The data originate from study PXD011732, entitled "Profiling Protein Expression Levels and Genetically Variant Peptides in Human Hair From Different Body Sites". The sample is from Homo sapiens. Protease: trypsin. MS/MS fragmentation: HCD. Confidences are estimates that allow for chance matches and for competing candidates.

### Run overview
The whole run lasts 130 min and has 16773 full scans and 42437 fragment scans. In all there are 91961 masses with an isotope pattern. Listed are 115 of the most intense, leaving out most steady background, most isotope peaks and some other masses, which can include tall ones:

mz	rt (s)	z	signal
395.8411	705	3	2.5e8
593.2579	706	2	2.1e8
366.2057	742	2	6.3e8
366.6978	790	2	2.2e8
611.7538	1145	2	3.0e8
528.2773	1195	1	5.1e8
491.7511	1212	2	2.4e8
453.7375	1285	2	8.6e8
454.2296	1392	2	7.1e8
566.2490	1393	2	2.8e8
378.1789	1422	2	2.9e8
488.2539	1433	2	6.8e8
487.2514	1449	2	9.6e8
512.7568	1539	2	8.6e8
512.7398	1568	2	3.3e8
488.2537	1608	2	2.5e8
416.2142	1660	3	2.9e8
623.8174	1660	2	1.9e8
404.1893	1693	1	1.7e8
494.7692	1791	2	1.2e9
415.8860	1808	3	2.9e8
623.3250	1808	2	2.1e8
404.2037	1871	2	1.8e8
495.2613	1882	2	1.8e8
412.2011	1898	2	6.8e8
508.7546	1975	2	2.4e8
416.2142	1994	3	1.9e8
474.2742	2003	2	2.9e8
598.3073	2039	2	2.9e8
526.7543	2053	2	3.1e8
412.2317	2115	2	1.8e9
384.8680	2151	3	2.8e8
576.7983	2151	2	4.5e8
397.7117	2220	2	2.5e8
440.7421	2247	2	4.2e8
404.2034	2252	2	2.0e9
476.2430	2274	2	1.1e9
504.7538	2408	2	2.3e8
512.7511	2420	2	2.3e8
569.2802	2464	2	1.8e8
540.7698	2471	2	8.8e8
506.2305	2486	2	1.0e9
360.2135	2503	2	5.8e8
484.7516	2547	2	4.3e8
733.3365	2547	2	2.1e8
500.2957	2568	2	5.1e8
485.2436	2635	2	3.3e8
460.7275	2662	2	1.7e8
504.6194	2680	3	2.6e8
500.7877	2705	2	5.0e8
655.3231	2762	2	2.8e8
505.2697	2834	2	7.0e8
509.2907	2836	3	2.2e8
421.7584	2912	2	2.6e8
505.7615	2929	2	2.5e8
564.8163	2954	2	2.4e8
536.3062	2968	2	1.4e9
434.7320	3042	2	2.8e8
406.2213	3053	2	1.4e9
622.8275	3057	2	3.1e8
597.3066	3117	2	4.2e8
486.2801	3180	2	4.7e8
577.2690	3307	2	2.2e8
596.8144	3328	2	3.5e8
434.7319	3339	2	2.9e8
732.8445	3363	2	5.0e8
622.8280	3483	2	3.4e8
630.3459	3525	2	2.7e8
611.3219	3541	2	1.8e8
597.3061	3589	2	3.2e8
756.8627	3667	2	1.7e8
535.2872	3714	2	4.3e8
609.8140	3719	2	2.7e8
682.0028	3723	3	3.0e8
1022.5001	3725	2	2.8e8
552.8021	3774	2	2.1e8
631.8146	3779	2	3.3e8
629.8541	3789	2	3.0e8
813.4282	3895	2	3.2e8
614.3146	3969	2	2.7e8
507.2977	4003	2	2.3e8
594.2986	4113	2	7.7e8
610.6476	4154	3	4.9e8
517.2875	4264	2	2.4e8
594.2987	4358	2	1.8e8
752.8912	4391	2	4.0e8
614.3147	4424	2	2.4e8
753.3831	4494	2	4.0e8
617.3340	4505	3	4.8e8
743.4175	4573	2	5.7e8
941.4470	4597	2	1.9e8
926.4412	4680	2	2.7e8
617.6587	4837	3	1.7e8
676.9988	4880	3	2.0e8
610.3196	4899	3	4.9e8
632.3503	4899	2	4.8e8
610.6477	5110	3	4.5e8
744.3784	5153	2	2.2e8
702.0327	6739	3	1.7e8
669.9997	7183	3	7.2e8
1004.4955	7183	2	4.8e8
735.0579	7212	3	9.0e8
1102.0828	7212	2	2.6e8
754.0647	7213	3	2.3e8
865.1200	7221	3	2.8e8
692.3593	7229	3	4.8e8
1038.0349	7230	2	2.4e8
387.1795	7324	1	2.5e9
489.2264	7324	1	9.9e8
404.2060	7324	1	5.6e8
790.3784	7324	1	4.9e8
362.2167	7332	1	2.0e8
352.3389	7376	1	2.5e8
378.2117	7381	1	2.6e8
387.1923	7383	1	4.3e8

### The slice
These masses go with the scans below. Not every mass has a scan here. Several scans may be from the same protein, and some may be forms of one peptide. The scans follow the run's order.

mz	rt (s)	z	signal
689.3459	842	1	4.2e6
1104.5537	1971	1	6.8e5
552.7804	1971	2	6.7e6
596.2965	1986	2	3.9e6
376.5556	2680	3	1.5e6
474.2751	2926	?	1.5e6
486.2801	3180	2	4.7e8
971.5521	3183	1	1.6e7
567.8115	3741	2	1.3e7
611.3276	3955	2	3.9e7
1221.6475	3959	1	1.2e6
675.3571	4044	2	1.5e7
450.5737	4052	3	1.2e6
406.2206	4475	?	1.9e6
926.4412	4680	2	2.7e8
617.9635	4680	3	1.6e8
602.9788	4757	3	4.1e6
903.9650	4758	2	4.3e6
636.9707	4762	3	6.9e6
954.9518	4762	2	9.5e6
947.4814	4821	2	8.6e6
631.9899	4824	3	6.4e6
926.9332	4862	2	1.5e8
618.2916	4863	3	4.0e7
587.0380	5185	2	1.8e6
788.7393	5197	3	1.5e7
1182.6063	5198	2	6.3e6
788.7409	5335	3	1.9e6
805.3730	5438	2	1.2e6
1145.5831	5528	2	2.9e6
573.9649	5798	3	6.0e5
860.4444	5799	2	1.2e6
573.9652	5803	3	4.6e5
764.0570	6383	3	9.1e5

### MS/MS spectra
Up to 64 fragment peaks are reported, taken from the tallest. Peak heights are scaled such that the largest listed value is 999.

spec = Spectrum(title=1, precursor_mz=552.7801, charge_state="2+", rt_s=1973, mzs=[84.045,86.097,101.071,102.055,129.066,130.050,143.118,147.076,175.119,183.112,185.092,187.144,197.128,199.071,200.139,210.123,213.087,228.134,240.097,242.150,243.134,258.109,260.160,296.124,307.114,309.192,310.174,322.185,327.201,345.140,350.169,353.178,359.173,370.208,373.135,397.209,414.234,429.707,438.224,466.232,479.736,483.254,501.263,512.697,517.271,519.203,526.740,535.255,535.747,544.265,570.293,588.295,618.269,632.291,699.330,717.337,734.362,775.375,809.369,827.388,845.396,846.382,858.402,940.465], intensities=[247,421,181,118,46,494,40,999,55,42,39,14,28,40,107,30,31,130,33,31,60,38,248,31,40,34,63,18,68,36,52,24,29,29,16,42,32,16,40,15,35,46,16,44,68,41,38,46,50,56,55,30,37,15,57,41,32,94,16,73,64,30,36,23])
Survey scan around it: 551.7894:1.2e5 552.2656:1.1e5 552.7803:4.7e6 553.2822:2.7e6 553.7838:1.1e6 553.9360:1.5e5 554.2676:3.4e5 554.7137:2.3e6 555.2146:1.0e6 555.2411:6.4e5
Putative IDs: {"QVVSSSEQLQ": "high"}
From: Keratin, type I cuticular Ha3-II (KRT33B, Q14525) (or a close relative)
Fragment matches: 147.08 (y1), 260.16 (y2), 228.13 (b2), 327.20 (b3), 414.23 (b4), 501.26 (b5), 588.30 (b6), 717.34 (b7), 845.40 (b8), 129.07 (y1-H2O), 130.05 (y1-NH3), 242.15 (y2-H2O), 243.13 (y2-NH3), 370.21 (y3-H2O), 210.12 (b2-H2O), 309.19 (b3-H2O), 310.17 (b3-NH3), 397.21 (b4-NH3), 483.25 (b5-H2O), 570.29 (b6-H2O), 699.33 (b7-H2O), 827.39 (b8-H2O), 940.47 (b9-H2O), 101.07 (a1), 200.14 (a2), 544.27 (prec-NH3^2), 240.10 (internal-EQ-H2O), 258.11 (internal-EQ), 345.14 (internal-SEQ), 84.05 (E-H2O immonium), 86.10 (L/I immonium), 102.06 (E immonium)

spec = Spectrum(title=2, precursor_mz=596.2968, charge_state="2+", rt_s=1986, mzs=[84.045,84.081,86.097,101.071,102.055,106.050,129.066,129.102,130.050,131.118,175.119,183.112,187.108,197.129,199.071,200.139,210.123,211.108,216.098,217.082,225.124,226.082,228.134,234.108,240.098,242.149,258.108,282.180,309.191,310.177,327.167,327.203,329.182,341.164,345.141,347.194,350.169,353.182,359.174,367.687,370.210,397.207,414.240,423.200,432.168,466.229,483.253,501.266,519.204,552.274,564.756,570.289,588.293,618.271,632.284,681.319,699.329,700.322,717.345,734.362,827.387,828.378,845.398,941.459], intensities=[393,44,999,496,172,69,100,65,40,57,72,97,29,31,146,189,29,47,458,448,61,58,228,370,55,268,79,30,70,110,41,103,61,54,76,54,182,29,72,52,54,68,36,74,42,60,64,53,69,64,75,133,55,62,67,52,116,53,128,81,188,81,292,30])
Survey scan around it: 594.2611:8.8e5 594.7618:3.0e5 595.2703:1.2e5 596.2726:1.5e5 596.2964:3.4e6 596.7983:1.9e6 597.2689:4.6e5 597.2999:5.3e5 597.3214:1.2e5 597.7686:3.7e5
Against scan 1, this peptide measures about 87.03 Da heavier. The peaks in common include that scan's b2, b3, b4, b5, b6, b7 and b8. Moved by the same mass: that scan's y1 to 234.11 (y2 here), y2 to 347.19 (y3 here).
Putative IDs: {"QVVSSSEQLQS": "high"}
From: Keratin, type I cuticular Ha3-II (KRT33B, Q14525) (or a close relative)
Fragment matches: 106.05 (y1), 234.11 (y2), 347.19 (y3), 228.13 (b2), 327.20 (b3), 414.24 (b4), 501.27 (b5), 588.29 (b6), 717.35 (b7), 845.40 (b8), 216.10 (y2-H2O), 217.08 (y2-NH3), 329.18 (y3-H2O), 210.12 (b2-H2O), 211.11 (b2-NH3), 309.19 (b3-H2O), 310.18 (b3-NH3), 397.21 (b4-NH3), 483.25 (b5-H2O), 570.29 (b6-H2O), 699.33 (b7-H2O), 700.32 (b7-NH3), 827.39 (b8-H2O), 828.38 (b8-NH3), 941.46 (b9-NH3), 101.07 (a1), 200.14 (a2), 187.11 (internal-VS), 240.10 (internal-EQ-H2O), 242.15 (internal-QL), 258.11 (internal-EQ), 345.14 (internal-SEQ), 370.21 (internal-QLQ), 84.05 (E-H2O immonium), 86.10 (L/I immonium), 102.06 (E immonium)

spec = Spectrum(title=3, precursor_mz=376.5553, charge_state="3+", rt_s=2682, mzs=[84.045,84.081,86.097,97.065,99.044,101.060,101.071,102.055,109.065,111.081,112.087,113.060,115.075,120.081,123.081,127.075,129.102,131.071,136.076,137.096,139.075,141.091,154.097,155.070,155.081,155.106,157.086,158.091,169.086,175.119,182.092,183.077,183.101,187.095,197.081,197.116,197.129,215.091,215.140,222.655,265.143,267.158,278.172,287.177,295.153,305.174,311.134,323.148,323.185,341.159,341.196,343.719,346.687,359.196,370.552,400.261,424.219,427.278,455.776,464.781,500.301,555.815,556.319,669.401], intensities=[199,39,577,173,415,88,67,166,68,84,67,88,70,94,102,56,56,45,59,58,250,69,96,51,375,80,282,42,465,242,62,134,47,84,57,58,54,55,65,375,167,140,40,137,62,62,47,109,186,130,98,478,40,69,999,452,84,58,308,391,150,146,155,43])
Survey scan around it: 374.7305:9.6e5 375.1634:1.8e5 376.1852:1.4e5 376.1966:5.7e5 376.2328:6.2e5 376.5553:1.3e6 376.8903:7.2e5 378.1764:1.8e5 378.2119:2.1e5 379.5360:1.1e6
Putative IDs: {"QAEIIELRR": "fairly high"}
From: Keratin, type I cuticular Ha3-II (KRT33B, Q14525) (or a close relative)
Fragment matches: 175.12 (y1), 222.66 (y3^2), 287.18 (y4^2), 343.72 (y5^2), 400.26 (y6^2), 464.78 (y7^2), 500.30 (y8^2), 158.09 (y1-NH3), 427.28 (y3-NH3), 556.32 (y4-NH3), 278.17 (y4-H2O^2), 669.40 (y5-NH3), 455.78 (y7-H2O^2), 182.09 (b2-H2O), 183.08 (b2-NH3), 311.13 (b3-H2O), 424.22 (b4-H2O), 101.07 (a1), 370.55 (prec-H2O^3), 84.05 (E-H2O immonium), 86.10 (L/I immonium), 102.06 (E immonium), 112.09 (R-NH3 immonium)

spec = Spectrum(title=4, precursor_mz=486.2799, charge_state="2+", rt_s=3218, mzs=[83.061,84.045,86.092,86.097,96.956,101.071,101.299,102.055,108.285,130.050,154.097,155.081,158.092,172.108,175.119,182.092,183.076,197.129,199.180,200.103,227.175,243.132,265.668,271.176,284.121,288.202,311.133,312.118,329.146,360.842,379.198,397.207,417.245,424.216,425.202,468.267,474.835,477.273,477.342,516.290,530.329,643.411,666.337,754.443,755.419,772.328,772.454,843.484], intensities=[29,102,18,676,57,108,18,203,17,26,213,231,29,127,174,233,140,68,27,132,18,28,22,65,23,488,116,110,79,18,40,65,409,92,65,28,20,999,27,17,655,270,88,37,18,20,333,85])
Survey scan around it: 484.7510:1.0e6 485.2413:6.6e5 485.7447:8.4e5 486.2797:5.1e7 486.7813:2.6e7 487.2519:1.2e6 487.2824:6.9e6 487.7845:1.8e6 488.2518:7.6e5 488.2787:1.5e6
Putative IDs: {"QAEIIELR": "fairly high"}
From: Keratin, type I cuticular Ha3-II (KRT33B, Q14525) (or a close relative)
Fragment matches: 175.12 (y1), 288.20 (y2), 417.25 (y3), 530.33 (y4), 265.67 (y4^2), 643.41 (y5), 772.45 (y6), 843.48 (y7), 200.10 (b2), 329.15 (b3), 158.09 (y1-NH3), 271.18 (y2-NH3), 754.44 (y6-H2O), 182.09 (b2-H2O), 183.08 (b2-NH3), 311.13 (b3-H2O), 312.12 (b3-NH3), 424.22 (b4-H2O), 425.20 (b4-NH3), 666.34 (b6-H2O), 101.07 (a1), 172.11 (a2), 477.27 (prec-H2O^2), 199.18 (internal-II-CO), 227.18 (internal-II), 243.13 (internal-EI), 84.05 (E-H2O immonium), 86.10 (L/I immonium), 102.06 (E immonium)

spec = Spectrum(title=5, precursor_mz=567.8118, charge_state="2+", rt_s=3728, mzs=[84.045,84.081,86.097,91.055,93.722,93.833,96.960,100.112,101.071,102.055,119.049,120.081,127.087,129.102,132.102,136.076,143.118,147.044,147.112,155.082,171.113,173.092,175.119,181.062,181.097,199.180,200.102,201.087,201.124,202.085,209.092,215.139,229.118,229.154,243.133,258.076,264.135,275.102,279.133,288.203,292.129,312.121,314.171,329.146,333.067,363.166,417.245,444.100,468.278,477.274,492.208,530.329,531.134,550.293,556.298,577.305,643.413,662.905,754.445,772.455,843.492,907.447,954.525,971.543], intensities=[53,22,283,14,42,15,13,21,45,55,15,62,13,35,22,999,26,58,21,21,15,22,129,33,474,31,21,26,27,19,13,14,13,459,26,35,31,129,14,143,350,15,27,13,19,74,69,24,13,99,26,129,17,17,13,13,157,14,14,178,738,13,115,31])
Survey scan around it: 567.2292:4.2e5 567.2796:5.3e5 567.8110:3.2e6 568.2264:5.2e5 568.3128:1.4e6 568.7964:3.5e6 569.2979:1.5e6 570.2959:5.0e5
Compared with scan 4, this peptide measures about 163.06 Da heavier. Shared peaks include scan 4's y1, y2, y3, y4, y5, y6 and y7. Moved by the same mass: scan 4's b2 to 363.17 (b3 here), b3 to 492.21 (b4 here).
Putative IDs: {"YQAEIIELR": "high"}
From: Keratin, type I cuticular Ha3-II (KRT33B, Q14525) (or a close relative)
Fragment matches: 175.12 (y1), 288.20 (y2), 417.25 (y3), 530.33 (y4), 643.41 (y5), 772.46 (y6), 843.49 (y7), 971.54 (y8), 292.13 (b2), 363.17 (b3), 492.21 (b4), 754.45 (y6-H2O), 954.53 (y8-NH3), 477.27 (y8-H2O^2), 275.10 (b2-NH3), 264.14 (a2), 173.09 (internal-AE-CO), 200.10 (internal-QA), 201.09 (internal-AE), 215.14 (internal-EI-CO), 243.13 (internal-EI), 314.17 (internal-AEI), 329.15 (internal-QAE), 84.05 (E-H2O immonium), 86.10 (L/I immonium), 101.07 (Q immonium), 102.06 (E immonium), 136.08 (Y immonium)

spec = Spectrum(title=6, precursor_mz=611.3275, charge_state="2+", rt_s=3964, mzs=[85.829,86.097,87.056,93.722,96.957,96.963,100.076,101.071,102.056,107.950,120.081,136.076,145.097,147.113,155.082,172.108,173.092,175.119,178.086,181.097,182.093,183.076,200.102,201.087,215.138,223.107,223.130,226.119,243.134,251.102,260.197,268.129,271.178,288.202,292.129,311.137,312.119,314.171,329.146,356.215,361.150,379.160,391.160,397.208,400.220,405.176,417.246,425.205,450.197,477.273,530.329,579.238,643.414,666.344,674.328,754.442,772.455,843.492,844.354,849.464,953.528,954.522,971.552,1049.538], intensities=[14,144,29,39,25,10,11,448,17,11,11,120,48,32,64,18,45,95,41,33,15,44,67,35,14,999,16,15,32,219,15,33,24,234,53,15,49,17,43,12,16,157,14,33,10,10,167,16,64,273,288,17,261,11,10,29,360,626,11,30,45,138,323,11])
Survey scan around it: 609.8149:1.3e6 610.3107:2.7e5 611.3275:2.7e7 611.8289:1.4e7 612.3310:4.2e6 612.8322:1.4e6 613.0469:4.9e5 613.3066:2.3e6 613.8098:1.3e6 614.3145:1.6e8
Compared with scan 5, the neutral mass is about 87.03 Da heavier. Recurring here: that scan's y1, y2, y3, y4, y5, y6, y7 and y8. Shifted by that mass: scan 5's b2 to 379.16 (b3 here), b3 to 450.20 (b4 here), b4 to 579.24 (b5 here).
Putative IDs: {"SYQAEIIELR": "high"}
From: Keratin, type I cuticular Ha3-II (KRT33B, Q14525) (or a close relative)
Fragment matches: 175.12 (y1), 288.20 (y2), 417.25 (y3), 530.33 (y4), 643.41 (y5), 772.46 (y6), 843.49 (y7), 971.55 (y8), 251.10 (b2), 379.16 (b3), 450.20 (b4), 579.24 (b5), 271.18 (y2-NH3), 400.22 (y3-NH3), 754.44 (y6-H2O), 954.52 (y8-NH3), 477.27 (y8-H2O^2), 361.15 (b3-H2O), 223.11 (a2), 172.11 (internal-QA-CO), 173.09 (internal-AE-CO), 183.08 (internal-AE-H2O), 200.10 (internal-QA), 201.09 (internal-AE), 215.14 (internal-EI-CO), 243.13 (internal-EI), 292.13 (internal-YQ), 311.14 (internal-QAE-H2O), 314.17 (internal-AEI), 329.15 (internal-QAE), 356.22 (internal-EII), 86.10 (L/I immonium), 101.07 (Q immonium), 102.06 (E immonium), 136.08 (Y immonium)

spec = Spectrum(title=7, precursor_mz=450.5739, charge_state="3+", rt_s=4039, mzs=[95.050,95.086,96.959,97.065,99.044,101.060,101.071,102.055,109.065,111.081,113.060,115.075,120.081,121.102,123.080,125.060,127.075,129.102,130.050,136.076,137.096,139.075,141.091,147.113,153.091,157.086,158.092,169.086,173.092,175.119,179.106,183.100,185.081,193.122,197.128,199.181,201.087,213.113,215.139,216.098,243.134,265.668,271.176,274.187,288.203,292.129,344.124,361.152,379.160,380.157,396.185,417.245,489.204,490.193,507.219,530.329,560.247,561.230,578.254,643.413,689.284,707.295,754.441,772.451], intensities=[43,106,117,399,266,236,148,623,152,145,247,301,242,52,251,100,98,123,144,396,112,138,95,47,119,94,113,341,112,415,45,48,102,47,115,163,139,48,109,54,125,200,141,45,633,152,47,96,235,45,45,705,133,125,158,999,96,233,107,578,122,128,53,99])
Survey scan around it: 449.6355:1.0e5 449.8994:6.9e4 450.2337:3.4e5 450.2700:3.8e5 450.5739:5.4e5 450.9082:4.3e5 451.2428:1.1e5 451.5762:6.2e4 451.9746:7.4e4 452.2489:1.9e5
Relative to scan 6, this peptide measures about 128.06 Da heavier. Shared peaks include scan 6's y1, y2, y3, y4, y5 and y6. Shifted by that mass: scan 6's b2 to 379.16 (b3 here), b3 to 507.22 (b4 here), b4 to 578.25 (b5 here), b5 to 707.30 (b6 here).
Putative IDs: {"QSYQAEIIELR": "high"}
From: Keratin, type I cuticular Ha3-II (KRT33B, Q14525) (or a close relative)
Fragment matches: 175.12 (y1), 288.20 (y2), 417.25 (y3), 530.33 (y4), 265.67 (y4^2), 643.41 (y5), 772.45 (y6), 216.10 (b2), 379.16 (b3), 507.22 (b4), 578.25 (b5), 707.30 (b6), 158.09 (y1-NH3), 271.18 (y2-NH3), 754.44 (y6-H2O), 361.15 (b3-H2O), 489.20 (b4-H2O), 490.19 (b4-NH3), 560.25 (b5-H2O), 561.23 (b5-NH3), 689.28 (b6-H2O), 101.07 (a1), 173.09 (internal-AE-CO), 201.09 (internal-AE), 215.14 (internal-EI-CO), 243.13 (internal-EI), 292.13 (internal-YQ), 102.06 (E immonium), 136.08 (Y immonium)

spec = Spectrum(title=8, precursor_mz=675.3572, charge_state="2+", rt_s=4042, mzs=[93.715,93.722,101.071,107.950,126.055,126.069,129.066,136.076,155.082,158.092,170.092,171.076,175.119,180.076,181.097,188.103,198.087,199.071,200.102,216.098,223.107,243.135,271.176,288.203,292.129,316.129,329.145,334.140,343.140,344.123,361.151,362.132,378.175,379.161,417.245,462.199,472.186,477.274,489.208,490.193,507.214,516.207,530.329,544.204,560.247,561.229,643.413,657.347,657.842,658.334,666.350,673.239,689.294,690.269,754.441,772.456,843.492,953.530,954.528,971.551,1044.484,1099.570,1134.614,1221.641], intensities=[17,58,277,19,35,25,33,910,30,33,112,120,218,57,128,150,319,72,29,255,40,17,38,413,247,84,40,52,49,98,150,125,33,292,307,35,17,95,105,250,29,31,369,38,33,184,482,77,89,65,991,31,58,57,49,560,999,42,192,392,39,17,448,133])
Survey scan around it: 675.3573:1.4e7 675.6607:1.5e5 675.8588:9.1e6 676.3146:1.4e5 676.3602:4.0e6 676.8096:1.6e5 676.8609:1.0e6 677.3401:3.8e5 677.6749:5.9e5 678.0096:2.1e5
Same neutral mass as scan 7, in a different charge state and at about the same time. Shared peaks include that scan's b3, b4, y1, y2, y3, y4, y5 and y6.
Putative IDs: {"QSYQAEIIELR": "high"}
From: Keratin, type I cuticular Ha3-II (KRT33B, Q14525) (or a close relative)
Fragment matches: 175.12 (y1), 288.20 (y2), 417.25 (y3), 530.33 (y4), 643.41 (y5), 772.46 (y6), 843.49 (y7), 971.55 (y8), 1134.61 (y9), 1221.64 (y10), 216.10 (b2), 379.16 (b3), 507.21 (b4), 158.09 (y1-NH3), 271.18 (y2-NH3), 754.44 (y6-H2O), 954.53 (y8-NH3), 477.27 (y8-H2O^2), 198.09 (b2-H2O), 199.07 (b2-NH3), 361.15 (b3-H2O), 362.13 (b3-NH3), 489.21 (b4-H2O), 490.19 (b4-NH3), 560.25 (b5-H2O), 561.23 (b5-NH3), 689.29 (b6-H2O), 690.27 (b6-NH3), 101.07 (a1), 188.10 (a2), 666.35 (prec-H2O^2), 200.10 (internal-QA), 243.14 (internal-EI), 292.13 (internal-YQ), 329.15 (internal-QAE), 136.08 (Y immonium)

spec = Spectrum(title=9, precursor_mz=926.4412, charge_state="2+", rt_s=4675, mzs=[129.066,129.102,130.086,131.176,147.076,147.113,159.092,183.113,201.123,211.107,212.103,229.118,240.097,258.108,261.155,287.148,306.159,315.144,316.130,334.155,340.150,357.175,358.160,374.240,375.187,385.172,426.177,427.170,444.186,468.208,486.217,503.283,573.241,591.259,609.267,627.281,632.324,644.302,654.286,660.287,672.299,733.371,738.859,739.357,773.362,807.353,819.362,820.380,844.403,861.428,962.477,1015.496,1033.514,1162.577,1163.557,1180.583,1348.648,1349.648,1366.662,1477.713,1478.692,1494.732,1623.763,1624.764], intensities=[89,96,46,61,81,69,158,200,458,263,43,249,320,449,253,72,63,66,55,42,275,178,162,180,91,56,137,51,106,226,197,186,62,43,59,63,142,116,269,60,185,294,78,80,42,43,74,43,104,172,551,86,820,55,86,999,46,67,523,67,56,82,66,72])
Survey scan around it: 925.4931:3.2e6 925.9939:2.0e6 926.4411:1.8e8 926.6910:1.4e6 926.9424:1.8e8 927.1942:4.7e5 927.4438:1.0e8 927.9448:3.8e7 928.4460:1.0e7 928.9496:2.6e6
Putative IDs: {"EVEQWFATQTEELNK": "high"}
From: Keratin, type I cuticular Ha3-II (KRT33B, Q14525) (or a close relative)
Fragment matches: 147.11 (y1), 261.16 (y2), 374.24 (y3), 503.28 (y4), 632.32 (y5), 733.37 (y6), 861.43 (y7), 962.48 (y8), 1033.51 (y9), 1180.58 (y10), 1366.66 (y11), 1494.73 (y12), 1623.76 (y13), 229.12 (b2), 358.16 (b3), 486.22 (b4), 672.30 (b5), 819.36 (b6), 129.10 (y1-H2O), 130.09 (y1-NH3), 844.40 (y7-NH3), 1015.50 (y9-H2O), 1162.58 (y10-H2O), 1163.56 (y10-NH3), 1348.65 (y11-H2O), 738.86 (y12-H2O^2), 739.36 (y12-NH3^2), 211.11 (b2-H2O), 340.15 (b3-H2O), 468.21 (b4-H2O), 654.29 (b5-H2O), 201.12 (a2), 644.30 (a5), 240.10 (internal-EQ-H2O), 258.11 (internal-EQ), 287.15 (internal-QW-CO), 306.16 (internal-WF-CO), 315.14 (internal-QW), 334.16 (internal-WF), 357.18 (internal-VEQ), 426.18 (internal-EQW-H2O), 444.19 (internal-EQW), 591.26 (internal-EQWF), 159.09 (W immonium), 1349.65 (y11-H2O 13C), 1624.76 (y13 13C)

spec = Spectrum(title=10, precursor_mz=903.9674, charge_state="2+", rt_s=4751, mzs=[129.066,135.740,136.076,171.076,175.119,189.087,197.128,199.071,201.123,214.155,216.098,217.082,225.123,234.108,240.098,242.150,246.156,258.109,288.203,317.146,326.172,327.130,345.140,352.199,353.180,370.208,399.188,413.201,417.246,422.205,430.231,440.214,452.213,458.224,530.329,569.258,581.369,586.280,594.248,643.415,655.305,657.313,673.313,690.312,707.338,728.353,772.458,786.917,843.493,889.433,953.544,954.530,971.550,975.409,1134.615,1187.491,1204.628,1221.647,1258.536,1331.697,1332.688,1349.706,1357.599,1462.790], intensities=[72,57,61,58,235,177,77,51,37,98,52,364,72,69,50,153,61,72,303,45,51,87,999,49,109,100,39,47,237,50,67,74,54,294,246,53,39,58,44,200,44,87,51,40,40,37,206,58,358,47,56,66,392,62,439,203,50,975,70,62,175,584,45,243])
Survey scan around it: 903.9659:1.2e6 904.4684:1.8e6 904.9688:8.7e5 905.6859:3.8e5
Relative to scan 7, the neutral mass is about 457.22 Da heavier. Shared peaks include that scan's y1, y2, y3, y4, y5 and y6. Shifted by that mass: that scan's b2 to 673.31 (b6 here).
Putative IDs: {"SEQLQSYQAEIIELR": "high"}
From: Keratin, type I cuticular Ha3-II (KRT33B, Q14525) (or a close relative)
Fragment matches: 175.12 (y1), 288.20 (y2), 417.25 (y3), 530.33 (y4), 643.42 (y5), 772.46 (y6), 843.49 (y7), 971.55 (y8), 1134.62 (y9), 1221.65 (y10), 1349.71 (y11), 1462.79 (y12), 217.08 (b2), 345.14 (b3), 458.22 (b4), 586.28 (b5), 673.31 (b6), 953.54 (y8-H2O), 954.53 (y8-NH3), 1204.63 (y10-NH3), 1331.70 (y11-H2O), 1332.69 (y11-NH3), 786.92 (y13-H2O^2), 199.07 (b2-H2O), 327.13 (b3-H2O), 440.21 (b4-H2O), 569.26 (b5-NH3), 655.31 (b6-H2O), 189.09 (a2), 317.15 (a3), 430.23 (a4), 214.16 (internal-QL-CO), 216.10 (internal-QS), 240.10 (internal-EQ-H2O), 242.15 (internal-QL), 258.11 (internal-EQ), 370.21 (internal-QLQ), 136.08 (Y immonium)

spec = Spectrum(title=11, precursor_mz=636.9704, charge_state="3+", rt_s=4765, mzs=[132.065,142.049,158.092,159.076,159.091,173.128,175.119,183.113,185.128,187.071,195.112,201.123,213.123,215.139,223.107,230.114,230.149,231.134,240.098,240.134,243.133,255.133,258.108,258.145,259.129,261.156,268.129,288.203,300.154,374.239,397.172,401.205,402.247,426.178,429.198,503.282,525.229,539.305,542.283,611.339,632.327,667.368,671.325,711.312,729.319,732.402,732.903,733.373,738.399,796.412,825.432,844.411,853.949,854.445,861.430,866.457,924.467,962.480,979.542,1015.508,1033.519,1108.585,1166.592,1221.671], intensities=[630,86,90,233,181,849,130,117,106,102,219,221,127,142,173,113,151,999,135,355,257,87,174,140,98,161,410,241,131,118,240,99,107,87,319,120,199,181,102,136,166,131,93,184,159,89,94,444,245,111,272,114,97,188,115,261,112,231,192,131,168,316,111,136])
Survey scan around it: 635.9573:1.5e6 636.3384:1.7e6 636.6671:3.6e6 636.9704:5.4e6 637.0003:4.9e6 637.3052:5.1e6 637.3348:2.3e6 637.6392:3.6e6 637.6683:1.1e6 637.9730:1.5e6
Relative to scan 9, this peptide measures about 57.02 Da heavier. Shared peaks include that scan's y2, y3, y4, y5, y6, y7, y8 and y9. Shifted by that mass: that scan's b5 to 729.32.
Putative IDs: {"E[Carbamidomethyl]VEQWFATQTEELNK": "low", "[Carbamidomethyl]-EVEQWFATQTEELNK": "very low"}
From: Keratin, type I cuticular Ha3-II (KRT33B, Q14525) (or a close relative)
Fragment matches for the first candidate: 261.16 (y2), 374.24 (y3), 503.28 (y4), 632.33 (y5), 733.37 (y6), 861.43 (y7), 962.48 (y8), 1033.52 (y9), 729.32 (b5), 844.41 (y7-NH3), 1015.51 (y9-H2O), 268.13 (b2-H2O), 397.17 (b3-H2O), 525.23 (b4-H2O), 711.31 (b5-H2O), 159.08 (a1), 258.15 (a2), 159.09 (W immonium)

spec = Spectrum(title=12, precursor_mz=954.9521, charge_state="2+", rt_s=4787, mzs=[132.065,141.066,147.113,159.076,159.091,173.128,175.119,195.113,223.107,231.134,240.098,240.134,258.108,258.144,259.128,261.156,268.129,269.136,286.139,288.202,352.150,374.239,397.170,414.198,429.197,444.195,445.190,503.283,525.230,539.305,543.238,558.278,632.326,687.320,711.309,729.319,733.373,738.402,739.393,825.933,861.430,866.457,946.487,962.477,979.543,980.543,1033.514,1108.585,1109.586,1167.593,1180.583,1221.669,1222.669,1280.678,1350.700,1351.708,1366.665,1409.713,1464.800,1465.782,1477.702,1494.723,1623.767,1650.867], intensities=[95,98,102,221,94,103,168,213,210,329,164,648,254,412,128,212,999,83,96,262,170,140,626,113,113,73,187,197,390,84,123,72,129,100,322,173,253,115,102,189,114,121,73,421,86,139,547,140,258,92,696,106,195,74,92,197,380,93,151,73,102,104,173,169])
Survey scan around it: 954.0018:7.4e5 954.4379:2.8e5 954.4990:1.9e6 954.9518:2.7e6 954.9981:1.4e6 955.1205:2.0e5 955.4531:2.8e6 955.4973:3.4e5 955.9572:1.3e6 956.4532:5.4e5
Compared with scan 9, this peptide measures about 57.02 Da heavier. The peaks in common include scan 9's y6, y7, y8, y9, y10, y11, y12 and y13. Shifted by that mass: scan 9's b2 to 286.14, b4 to 543.24, b5 to 729.32.
Putative IDs: {"E[Carbamidomethyl]VEQWFATQTEELNK": "low", "[Carbamidomethyl]-EVEQWFATQTEELNK": "very low"}
From: Keratin, type I cuticular Ha3-II (KRT33B, Q14525) (or a close relative), if the peptide is right
Fragment matches for the first candidate: 147.11 (y1), 261.16 (y2), 374.24 (y3), 503.28 (y4), 632.33 (y5), 733.37 (y6), 861.43 (y7), 962.48 (y8), 1033.51 (y9), 1180.58 (y10), 1366.67 (y11), 1494.72 (y12), 1623.77 (y13), 286.14 (b2), 543.24 (b4), 729.32 (b5), 1477.70 (y12-NH3), 268.13 (b2-H2O), 397.17 (b3-H2O), 525.23 (b4-H2O), 711.31 (b5-H2O), 159.08 (a1), 258.14 (a2), 240.10 (internal-EQ-H2O), 258.11 (internal-EQ), 159.09 (W immonium)

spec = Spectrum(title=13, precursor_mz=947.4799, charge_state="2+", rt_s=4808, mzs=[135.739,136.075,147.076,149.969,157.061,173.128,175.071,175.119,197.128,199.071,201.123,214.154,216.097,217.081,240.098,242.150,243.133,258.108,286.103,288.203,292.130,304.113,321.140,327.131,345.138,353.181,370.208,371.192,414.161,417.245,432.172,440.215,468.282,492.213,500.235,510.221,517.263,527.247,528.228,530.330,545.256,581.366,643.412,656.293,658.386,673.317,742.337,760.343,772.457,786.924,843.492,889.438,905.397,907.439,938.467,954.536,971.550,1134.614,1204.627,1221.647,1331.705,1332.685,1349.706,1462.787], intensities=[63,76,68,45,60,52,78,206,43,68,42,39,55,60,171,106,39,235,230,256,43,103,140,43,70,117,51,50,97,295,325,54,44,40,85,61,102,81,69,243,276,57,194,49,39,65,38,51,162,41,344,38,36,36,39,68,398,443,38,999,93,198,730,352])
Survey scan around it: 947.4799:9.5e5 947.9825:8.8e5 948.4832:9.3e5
Against scan 10, this peptide measures about 87.03 Da heavier. Shared peaks include scan 10's y5, y6, y7, y8, y9, y10, y11 and y12. Shifted by that mass: scan 10's b2 to 304.11 (b3 here), b3 to 432.17 (b4 here), b4 to 545.26 (b5 here), b5 to 673.32 (b6 here), b6 to 760.34 (b7 here).
Putative IDs: {"SSEQLQSYQAEIIELR": "high"}
From: Keratin, type I cuticular Ha3-II (KRT33B, Q14525) (or a close relative)
Fragment matches: 175.12 (y1), 288.20 (y2), 417.25 (y3), 530.33 (y4), 643.41 (y5), 772.46 (y6), 843.49 (y7), 971.55 (y8), 1134.61 (y9), 1221.65 (y10), 1349.71 (y11), 1462.79 (y12), 175.07 (b2), 304.11 (b3), 432.17 (b4), 545.26 (b5), 673.32 (b6), 760.34 (b7), 1204.63 (y10-NH3), 1331.71 (y11-H2O), 1332.69 (y11-NH3), 786.92 (y13-H2O^2), 157.06 (b2-H2O), 286.10 (b3-H2O), 414.16 (b4-H2O), 527.25 (b5-H2O), 528.23 (b5-NH3), 656.29 (b6-NH3), 742.34 (b7-H2O), 905.40 (b8-H2O), 147.08 (a2), 517.26 (a5), 938.47 (prec-H2O^2), 199.07 (internal-SE-H2O), 214.15 (internal-QL-CO), 216.10 (internal-QS), 217.08 (internal-SE), 240.10 (internal-EQ-H2O), 242.15 (internal-QL), 243.13 (internal-EI), 258.11 (internal-EQ), 292.13 (internal-YQ), 327.13 (internal-SEQ-H2O), 345.14 (internal-SEQ), 353.18 (internal-EQL-H2O), 370.21 (internal-QLQ), 371.19 (internal-EQL), 136.08 (Y immonium)

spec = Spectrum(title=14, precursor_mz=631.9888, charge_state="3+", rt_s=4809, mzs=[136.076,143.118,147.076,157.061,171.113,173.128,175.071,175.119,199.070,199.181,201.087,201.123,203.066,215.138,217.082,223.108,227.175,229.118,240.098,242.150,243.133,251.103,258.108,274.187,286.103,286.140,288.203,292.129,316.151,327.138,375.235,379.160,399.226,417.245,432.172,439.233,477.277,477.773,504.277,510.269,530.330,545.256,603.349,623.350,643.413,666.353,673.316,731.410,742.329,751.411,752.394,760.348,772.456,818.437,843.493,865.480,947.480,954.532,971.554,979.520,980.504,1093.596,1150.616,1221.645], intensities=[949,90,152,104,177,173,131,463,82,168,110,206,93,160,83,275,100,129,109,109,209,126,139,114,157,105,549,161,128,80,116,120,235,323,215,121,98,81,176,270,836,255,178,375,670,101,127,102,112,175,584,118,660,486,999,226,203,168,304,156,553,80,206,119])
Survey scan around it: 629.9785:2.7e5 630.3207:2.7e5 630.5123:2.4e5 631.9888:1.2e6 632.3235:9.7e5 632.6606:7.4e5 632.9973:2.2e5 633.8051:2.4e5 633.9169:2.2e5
Same neutral mass as scan 13, at another charge and at about the same time. Shared peaks include that scan's y2, y3, y4, y5, y6, y7, y8 and y10.
Putative IDs: {"SSEQLQSYQAEIIELR": "high"}
From: Keratin, type I cuticular Ha3-II (KRT33B, Q14525) (or a close relative)
Fragment matches: 175.12 (y1), 288.20 (y2), 417.25 (y3), 530.33 (y4), 643.41 (y5), 772.46 (y6), 843.49 (y7), 971.55 (y8), 1221.65 (y10), 175.07 (b2), 432.17 (b4), 545.26 (b5), 673.32 (b6), 760.35 (b7), 954.53 (y8-NH3), 477.28 (y8-H2O^2), 666.35 (y11-H2O^2), 157.06 (b2-H2O), 286.10 (b3-H2O), 742.33 (b7-H2O), 147.08 (a2), 947.48 (prec^2), 199.07 (internal-SE-H2O), 199.18 (internal-II-CO), 201.09 (internal-AE), 215.14 (internal-EI-CO), 217.08 (internal-SE), 223.11 (internal-SY-CO), 227.18 (internal-II), 240.10 (internal-EQ-H2O), 242.15 (internal-QL), 243.13 (internal-EI), 251.10 (internal-SY), 258.11 (internal-EQ), 292.13 (internal-YQ), 379.16 (internal-QSY), 136.08 (Y immonium)

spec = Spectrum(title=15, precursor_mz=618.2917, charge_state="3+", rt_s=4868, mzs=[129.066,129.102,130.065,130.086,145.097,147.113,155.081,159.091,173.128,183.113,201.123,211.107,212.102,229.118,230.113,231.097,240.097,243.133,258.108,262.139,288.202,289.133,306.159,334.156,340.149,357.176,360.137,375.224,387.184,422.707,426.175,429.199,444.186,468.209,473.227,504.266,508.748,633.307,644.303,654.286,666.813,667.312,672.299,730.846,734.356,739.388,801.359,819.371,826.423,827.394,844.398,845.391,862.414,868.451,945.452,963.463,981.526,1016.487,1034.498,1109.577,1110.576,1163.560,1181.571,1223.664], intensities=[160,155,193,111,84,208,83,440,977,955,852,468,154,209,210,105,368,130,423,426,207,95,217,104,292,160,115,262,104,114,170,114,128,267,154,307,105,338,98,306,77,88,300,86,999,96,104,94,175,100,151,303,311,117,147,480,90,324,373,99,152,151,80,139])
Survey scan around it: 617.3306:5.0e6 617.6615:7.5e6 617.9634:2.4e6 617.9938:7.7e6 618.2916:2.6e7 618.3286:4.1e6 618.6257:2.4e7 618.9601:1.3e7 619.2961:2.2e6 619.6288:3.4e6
Against scan 9, this peptide measures about 0.99 Da heavier. The peaks in common include that scan's b2, b5, b6 and y1. Shifted by that mass: that scan's y2 to 262.14, y3 to 375.22, y4 to 504.27, y5 to 633.31, y6 to 734.36.
Putative IDs: {"EVEQWFATQTEELN[Deamidated]K": "high"}
From: Keratin, type I cuticular Ha3-II (KRT33B, Q14525) (or a close relative)
Fragment matches: 147.11 (y1), 262.14 (y2), 375.22 (y3), 504.27 (y4), 633.31 (y5), 734.36 (y6), 862.41 (y7), 963.46 (y8), 1034.50 (y9), 1181.57 (y10), 229.12 (b2), 672.30 (b5), 819.37 (b6), 129.10 (y1-H2O), 130.09 (y1-NH3), 844.40 (y7-H2O), 845.39 (y7-NH3), 422.71 (y7-H2O^2), 945.45 (y8-H2O), 473.23 (y8-H2O^2), 1016.49 (y9-H2O), 508.75 (y9-H2O^2), 1163.56 (y10-H2O), 211.11 (b2-H2O), 340.15 (b3-H2O), 468.21 (b4-H2O), 654.29 (b5-H2O), 801.36 (b6-H2O), 201.12 (a2), 644.30 (a5), 212.10 (internal-TQ-H2O), 230.11 (internal-TQ), 231.10 (internal-TE), 240.10 (internal-EQ-H2O), 243.13 (internal-EL), 258.11 (internal-EQ), 306.16 (internal-WF-CO), 334.16 (internal-WF), 357.18 (internal-VEQ), 360.14 (internal-TEE), 426.18 (internal-EQW-H2O), 444.19 (internal-EQW), 159.09 (W immonium)

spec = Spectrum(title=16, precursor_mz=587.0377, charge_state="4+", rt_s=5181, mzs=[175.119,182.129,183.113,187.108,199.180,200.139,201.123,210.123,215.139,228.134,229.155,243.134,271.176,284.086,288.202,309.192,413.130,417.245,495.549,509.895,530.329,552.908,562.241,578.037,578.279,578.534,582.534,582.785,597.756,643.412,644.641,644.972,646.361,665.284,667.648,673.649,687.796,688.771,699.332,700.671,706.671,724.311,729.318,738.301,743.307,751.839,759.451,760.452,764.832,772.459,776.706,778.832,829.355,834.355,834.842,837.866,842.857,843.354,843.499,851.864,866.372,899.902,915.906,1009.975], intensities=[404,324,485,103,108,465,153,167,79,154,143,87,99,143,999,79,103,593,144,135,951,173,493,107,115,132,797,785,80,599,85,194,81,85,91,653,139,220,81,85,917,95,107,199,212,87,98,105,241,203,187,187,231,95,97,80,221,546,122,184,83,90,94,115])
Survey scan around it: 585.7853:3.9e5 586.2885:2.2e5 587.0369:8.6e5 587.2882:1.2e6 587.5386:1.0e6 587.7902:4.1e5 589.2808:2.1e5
Putative IDs: none found

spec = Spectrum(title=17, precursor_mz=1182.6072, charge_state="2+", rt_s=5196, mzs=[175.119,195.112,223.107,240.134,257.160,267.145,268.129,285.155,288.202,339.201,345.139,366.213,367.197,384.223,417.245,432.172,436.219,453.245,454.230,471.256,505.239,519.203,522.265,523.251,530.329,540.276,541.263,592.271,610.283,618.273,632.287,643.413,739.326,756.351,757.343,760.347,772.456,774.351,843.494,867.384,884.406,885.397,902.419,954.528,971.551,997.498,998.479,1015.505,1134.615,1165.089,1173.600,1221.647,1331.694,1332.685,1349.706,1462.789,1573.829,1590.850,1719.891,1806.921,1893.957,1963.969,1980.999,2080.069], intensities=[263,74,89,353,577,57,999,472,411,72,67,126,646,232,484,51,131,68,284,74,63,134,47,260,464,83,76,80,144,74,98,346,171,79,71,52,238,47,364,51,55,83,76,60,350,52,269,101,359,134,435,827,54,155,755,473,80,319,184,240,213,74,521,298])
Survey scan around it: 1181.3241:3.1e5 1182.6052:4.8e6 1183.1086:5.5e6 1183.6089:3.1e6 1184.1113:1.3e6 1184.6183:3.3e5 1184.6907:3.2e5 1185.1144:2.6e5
Putative IDs: none found

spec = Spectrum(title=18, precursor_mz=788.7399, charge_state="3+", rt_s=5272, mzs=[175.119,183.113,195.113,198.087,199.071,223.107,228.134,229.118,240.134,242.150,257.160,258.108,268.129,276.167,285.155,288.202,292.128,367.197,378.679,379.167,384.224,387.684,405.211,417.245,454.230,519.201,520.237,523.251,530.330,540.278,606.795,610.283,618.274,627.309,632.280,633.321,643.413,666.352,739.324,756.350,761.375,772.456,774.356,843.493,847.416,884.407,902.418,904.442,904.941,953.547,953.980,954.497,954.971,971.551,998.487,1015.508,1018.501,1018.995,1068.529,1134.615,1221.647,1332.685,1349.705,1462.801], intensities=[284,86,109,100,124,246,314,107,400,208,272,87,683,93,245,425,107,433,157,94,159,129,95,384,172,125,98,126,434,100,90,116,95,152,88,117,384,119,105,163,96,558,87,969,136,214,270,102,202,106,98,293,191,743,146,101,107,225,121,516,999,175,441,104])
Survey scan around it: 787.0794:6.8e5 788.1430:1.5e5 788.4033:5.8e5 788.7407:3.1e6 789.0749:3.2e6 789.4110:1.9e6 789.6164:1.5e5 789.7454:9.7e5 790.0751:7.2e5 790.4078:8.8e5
Putative IDs: unidentified

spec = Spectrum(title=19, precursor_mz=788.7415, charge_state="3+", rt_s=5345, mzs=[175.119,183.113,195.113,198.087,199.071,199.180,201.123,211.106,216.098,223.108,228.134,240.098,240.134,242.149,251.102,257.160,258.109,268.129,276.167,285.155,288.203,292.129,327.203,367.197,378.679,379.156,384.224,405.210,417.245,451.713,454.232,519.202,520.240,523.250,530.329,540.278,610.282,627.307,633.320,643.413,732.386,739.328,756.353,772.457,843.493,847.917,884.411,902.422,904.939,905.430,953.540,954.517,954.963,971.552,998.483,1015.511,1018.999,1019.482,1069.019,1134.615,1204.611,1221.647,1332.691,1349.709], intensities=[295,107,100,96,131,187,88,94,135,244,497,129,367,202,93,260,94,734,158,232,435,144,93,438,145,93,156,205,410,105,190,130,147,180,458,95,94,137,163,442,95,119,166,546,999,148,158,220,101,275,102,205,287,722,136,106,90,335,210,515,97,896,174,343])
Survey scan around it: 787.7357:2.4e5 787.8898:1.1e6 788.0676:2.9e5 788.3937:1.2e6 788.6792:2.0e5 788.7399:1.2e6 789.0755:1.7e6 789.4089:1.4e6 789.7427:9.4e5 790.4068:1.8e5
Putative IDs: unknown

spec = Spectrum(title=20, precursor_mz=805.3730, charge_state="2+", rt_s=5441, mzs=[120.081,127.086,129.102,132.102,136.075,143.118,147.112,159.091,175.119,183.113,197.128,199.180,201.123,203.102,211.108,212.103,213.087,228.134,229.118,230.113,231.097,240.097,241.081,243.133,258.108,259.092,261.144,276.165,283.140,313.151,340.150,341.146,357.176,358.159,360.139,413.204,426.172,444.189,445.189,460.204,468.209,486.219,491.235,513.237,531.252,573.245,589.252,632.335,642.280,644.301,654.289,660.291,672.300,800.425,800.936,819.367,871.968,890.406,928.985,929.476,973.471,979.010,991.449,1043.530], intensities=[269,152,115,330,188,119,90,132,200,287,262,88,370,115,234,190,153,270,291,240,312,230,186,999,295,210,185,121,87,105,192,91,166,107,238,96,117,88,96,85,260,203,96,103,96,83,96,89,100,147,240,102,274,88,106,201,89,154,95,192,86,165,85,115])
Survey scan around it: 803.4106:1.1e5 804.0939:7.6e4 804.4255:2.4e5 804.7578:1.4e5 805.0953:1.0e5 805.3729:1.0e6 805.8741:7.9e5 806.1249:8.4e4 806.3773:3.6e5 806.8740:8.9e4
Relative to scan 9, the neutral mass is about 242.14 Da lighter. Shared peaks include scan 9's b2, b3, b4, b5 and b6. Shifted by that mass: scan 9's y3 to 132.10 (y1 here), y4 to 261.14 (y2 here), y6 to 491.24 (y4 here).
Putative IDs: {"EVEQWFATQTEEL": "high"}
From: Keratin, type I cuticular Ha3-II (KRT33B, Q14525) (or a close relative)
Fragment matches: 132.10 (y1), 261.14 (y2), 491.24 (y4), 229.12 (b2), 358.16 (b3), 486.22 (b4), 672.30 (b5), 819.37 (b6), 890.41 (b7), 991.45 (b8), 243.13 (y2-H2O), 211.11 (b2-H2O), 340.15 (b3-H2O), 468.21 (b4-H2O), 654.29 (b5-H2O), 201.12 (a2), 644.30 (a5), 203.10 (internal-TE-CO), 212.10 (internal-TQ-H2O), 213.09 (internal-TE-H2O), 230.11 (internal-TQ), 231.10 (internal-TE), 240.10 (internal-EQ-H2O), 241.08 (internal-EE-H2O), 258.11 (internal-EQ), 259.09 (internal-EE), 357.18 (internal-VEQ), 360.14 (internal-TEE), 444.19 (internal-EQW), 460.20 (internal-TQTE), 120.08 (F immonium), 159.09 (W immonium)

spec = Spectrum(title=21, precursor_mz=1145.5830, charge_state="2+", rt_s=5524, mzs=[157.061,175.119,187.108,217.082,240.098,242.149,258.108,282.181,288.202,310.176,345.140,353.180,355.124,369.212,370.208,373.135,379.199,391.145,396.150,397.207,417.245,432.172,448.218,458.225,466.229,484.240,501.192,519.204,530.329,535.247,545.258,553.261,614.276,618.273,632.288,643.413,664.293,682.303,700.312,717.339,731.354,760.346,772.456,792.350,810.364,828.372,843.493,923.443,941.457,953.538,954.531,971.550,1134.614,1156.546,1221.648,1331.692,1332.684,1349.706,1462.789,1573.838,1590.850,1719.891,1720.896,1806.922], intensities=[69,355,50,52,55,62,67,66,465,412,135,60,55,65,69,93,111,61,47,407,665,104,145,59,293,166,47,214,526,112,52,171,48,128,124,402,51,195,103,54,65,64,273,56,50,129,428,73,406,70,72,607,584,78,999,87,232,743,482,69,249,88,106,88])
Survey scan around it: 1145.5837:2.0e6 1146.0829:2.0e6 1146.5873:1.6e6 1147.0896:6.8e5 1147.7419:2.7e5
Compared with scan 13, the neutral mass is about 396.21 Da heavier. Recurring here: scan 13's y5, y6, y7, y8, y9, y10, y11 and y12. Moved by the same mass: scan 13's b3 to 700.31 (b7 here), b4 to 828.37 (b8 here), b5 to 941.46 (b9 here), b7 to 1156.55 (b11 here).
Putative IDs: {"[Gln->pyro-Glu]-QVVSSSEQLQSYQAEIIELR": "high"}
From: Keratin, type I cuticular Ha3-II (KRT33B, Q14525) (or a close relative)
Fragment matches: 175.12 (y1), 288.20 (y2), 417.25 (y3), 530.33 (y4), 643.41 (y5), 772.46 (y6), 843.49 (y7), 971.55 (y8), 1134.61 (y9), 1221.65 (y10), 1349.71 (y11), 1462.79 (y12), 1590.85 (y13), 1719.89 (y14), 1806.92 (y15), 310.18 (b3), 397.21 (b4), 484.24 (b5), 700.31 (b7), 828.37 (b8), 941.46 (b9), 1156.55 (b11), 953.54 (y8-H2O), 954.53 (y8-NH3), 1331.69 (y11-H2O), 1332.68 (y11-NH3), 379.20 (b4-H2O), 466.23 (b5-H2O), 553.26 (b6-H2O), 682.30 (b7-H2O), 810.36 (b8-H2O), 923.44 (b9-H2O), 282.18 (a3), 369.21 (a4), 187.11 (internal-VS), 217.08 (internal-SE), 240.10 (internal-EQ-H2O), 242.15 (internal-QL), 258.11 (internal-EQ), 345.14 (internal-SEQ), 370.21 (internal-QLQ), 391.15 (internal-SSSE), 432.17 (internal-SSEQ), 458.23 (internal-SEQL), 1720.90 (y14 13C)

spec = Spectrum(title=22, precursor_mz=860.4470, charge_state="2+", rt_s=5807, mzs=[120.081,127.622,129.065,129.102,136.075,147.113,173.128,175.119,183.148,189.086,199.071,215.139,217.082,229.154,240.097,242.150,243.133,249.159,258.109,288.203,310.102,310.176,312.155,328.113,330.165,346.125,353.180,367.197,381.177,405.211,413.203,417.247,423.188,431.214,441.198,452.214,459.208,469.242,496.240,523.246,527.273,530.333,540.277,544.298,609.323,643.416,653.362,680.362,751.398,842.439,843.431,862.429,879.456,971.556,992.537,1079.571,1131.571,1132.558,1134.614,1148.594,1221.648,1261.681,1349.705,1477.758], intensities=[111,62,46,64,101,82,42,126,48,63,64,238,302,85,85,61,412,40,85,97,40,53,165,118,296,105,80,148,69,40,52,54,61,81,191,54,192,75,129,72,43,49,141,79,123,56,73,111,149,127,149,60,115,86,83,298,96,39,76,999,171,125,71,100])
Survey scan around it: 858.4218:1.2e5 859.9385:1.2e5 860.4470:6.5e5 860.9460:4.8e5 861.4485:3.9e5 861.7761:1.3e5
Against scan 10, this peptide measures about 87.04 Da lighter. Recurring here: scan 10's y2, y3, y4, y5, y8, y9, y10 and y11.
Putative IDs: {"EQLQSYQAEIIELR": "fairly high"}
From: Keratin, type I cuticular Ha3-II (KRT33B, Q14525) (or a close relative)
Fragment matches: 175.12 (y1), 288.20 (y2), 417.25 (y3), 530.33 (y4), 643.42 (y5), 971.56 (y8), 1134.61 (y9), 1221.65 (y10), 1349.71 (y11), 258.11 (b2), 240.10 (b2-H2O), 353.18 (b3-H2O), 136.08 (Y immonium)

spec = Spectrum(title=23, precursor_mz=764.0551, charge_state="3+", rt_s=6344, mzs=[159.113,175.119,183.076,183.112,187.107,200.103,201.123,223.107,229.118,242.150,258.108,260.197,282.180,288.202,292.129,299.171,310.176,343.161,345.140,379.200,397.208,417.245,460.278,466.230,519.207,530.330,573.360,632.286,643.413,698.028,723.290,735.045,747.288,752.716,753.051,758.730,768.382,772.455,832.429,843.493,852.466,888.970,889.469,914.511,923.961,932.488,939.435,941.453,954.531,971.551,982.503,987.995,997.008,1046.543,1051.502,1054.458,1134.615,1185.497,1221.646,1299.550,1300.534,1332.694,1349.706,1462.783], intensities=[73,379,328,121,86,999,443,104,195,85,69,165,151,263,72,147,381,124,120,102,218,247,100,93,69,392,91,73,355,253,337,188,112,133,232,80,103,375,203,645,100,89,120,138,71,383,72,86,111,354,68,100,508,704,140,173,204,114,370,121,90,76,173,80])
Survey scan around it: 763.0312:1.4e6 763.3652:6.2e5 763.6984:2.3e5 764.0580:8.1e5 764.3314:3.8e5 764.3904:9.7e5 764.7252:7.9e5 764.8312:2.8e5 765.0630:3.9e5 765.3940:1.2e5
The same neutral mass as scan 21, at another charge, but 14 min later. A modification may sit on another residue here, which would move the fragments between the two sites. Recurring here: that scan's y5, y6, y7, y8, y9, y10, y11 and y12.
Putative IDs: {"Q[Ammonia-loss]VVSSSEQLQSYQAEIIELR": "low", "QVVSSSEQ[Ammonia-loss]LQSYQAEIIELR": "very low"}
From: Keratin, type I cuticular Ha3-II (KRT33B, Q14525) (or a close relative), if the peptide is right
Fragment matches for the first candidate: 175.12 (y1), 288.20 (y2), 417.25 (y3), 530.33 (y4), 643.41 (y5), 772.46 (y6), 843.49 (y7), 971.55 (y8), 1134.62 (y9), 1221.65 (y10), 1349.71 (y11), 1462.78 (y12), 310.18 (b3), 397.21 (b4), 941.45 (b9), 954.53 (y8-NH3), 379.20 (b4-H2O), 466.23 (b5-H2O), 1051.50 (b10-H2O), 183.11 (a2), 282.18 (a3), 159.11 (internal-VS-CO), 187.11 (internal-VS), 200.10 (internal-QA), 242.15 (internal-QL), 258.11 (internal-EQ), 292.13 (internal-YQ), 345.14 (internal-SEQ)

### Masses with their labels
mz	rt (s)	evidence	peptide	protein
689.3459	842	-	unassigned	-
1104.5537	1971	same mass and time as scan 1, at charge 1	QVVSSSEQLQ	KRT33B (or a close relative)
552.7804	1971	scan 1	QVVSSSEQLQ	KRT33B (or a close relative)
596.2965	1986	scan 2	QVVSSSEQLQS	KRT33B (or a close relative)
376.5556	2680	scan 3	QAEIIELRR	KRT33B (or a close relative)
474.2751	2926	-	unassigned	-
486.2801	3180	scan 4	QAEIIELR	KRT33B (or a close relative)
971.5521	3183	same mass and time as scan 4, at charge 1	QAEIIELR	KRT33B (or a close relative)
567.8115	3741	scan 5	YQAEIIELR	KRT33B (or a close relative)
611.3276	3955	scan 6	SYQAEIIELR	KRT33B (or a close relative)
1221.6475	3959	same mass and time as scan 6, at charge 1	SYQAEIIELR	KRT33B (or a close relative)
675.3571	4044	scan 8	QSYQAEIIELR	KRT33B (or a close relative)
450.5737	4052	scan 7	QSYQAEIIELR	KRT33B (or a close relative)
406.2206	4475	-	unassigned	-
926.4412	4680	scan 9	EVEQWFATQTEELNK	KRT33B (or a close relative)
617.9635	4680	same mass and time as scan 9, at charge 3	EVEQWFATQTEELNK	KRT33B (or a close relative)
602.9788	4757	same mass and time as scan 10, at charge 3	SEQLQSYQAEIIELR	KRT33B (or a close relative)
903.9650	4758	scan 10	SEQLQSYQAEIIELR	KRT33B (or a close relative)
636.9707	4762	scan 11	E[Carbamidomethyl]VEQWFATQTEELNK (site uncertain)	KRT33B (or a close relative)
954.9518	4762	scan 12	E[Carbamidomethyl]VEQWFATQTEELNK (uncertain)	KRT33B (or a close relative), if the peptide is right
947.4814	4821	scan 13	SSEQLQSYQAEIIELR	KRT33B (or a close relative)
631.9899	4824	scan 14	SSEQLQSYQAEIIELR	KRT33B (or a close relative)
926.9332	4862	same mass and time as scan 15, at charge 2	EVEQWFATQTEELN[Deamidated]K	KRT33B (or a close relative)
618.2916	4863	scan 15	EVEQWFATQTEELN[Deamidated]K	KRT33B (or a close relative)
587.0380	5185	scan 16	unassigned	-
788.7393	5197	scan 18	unassigned	-
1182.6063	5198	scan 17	unassigned	-
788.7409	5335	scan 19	unassigned	-
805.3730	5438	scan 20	EVEQWFATQTEEL	KRT33B (or a close relative)
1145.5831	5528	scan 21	[Gln->pyro-Glu]-QVVSSSEQLQSYQAEIIELR	KRT33B (or a close relative)
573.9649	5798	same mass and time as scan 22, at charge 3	EQLQSYQAEIIELR	KRT33B (or a close relative)
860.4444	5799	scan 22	EQLQSYQAEIIELR	KRT33B (or a close relative)
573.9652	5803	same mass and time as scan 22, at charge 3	EQLQSYQAEIIELR	KRT33B (or a close relative)
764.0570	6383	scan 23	Q[Ammonia-loss]VVSSSEQLQSYQAEIIELR (uncertain)	KRT33B (or a close relative), if the peptide is right

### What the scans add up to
- Scans 1, 2, 3, 4, 5, 6, 7, 8, 9, 10, 11, 13, 14, 15, 20, 21 and 22: 13 peptides of Keratin, type I cuticular Ha3-II (KRT33B, Q14525). These scans cover residues 242-277 of its 404 residues. Each could also come from a close relative. Scans 12 and 23 may belong here too.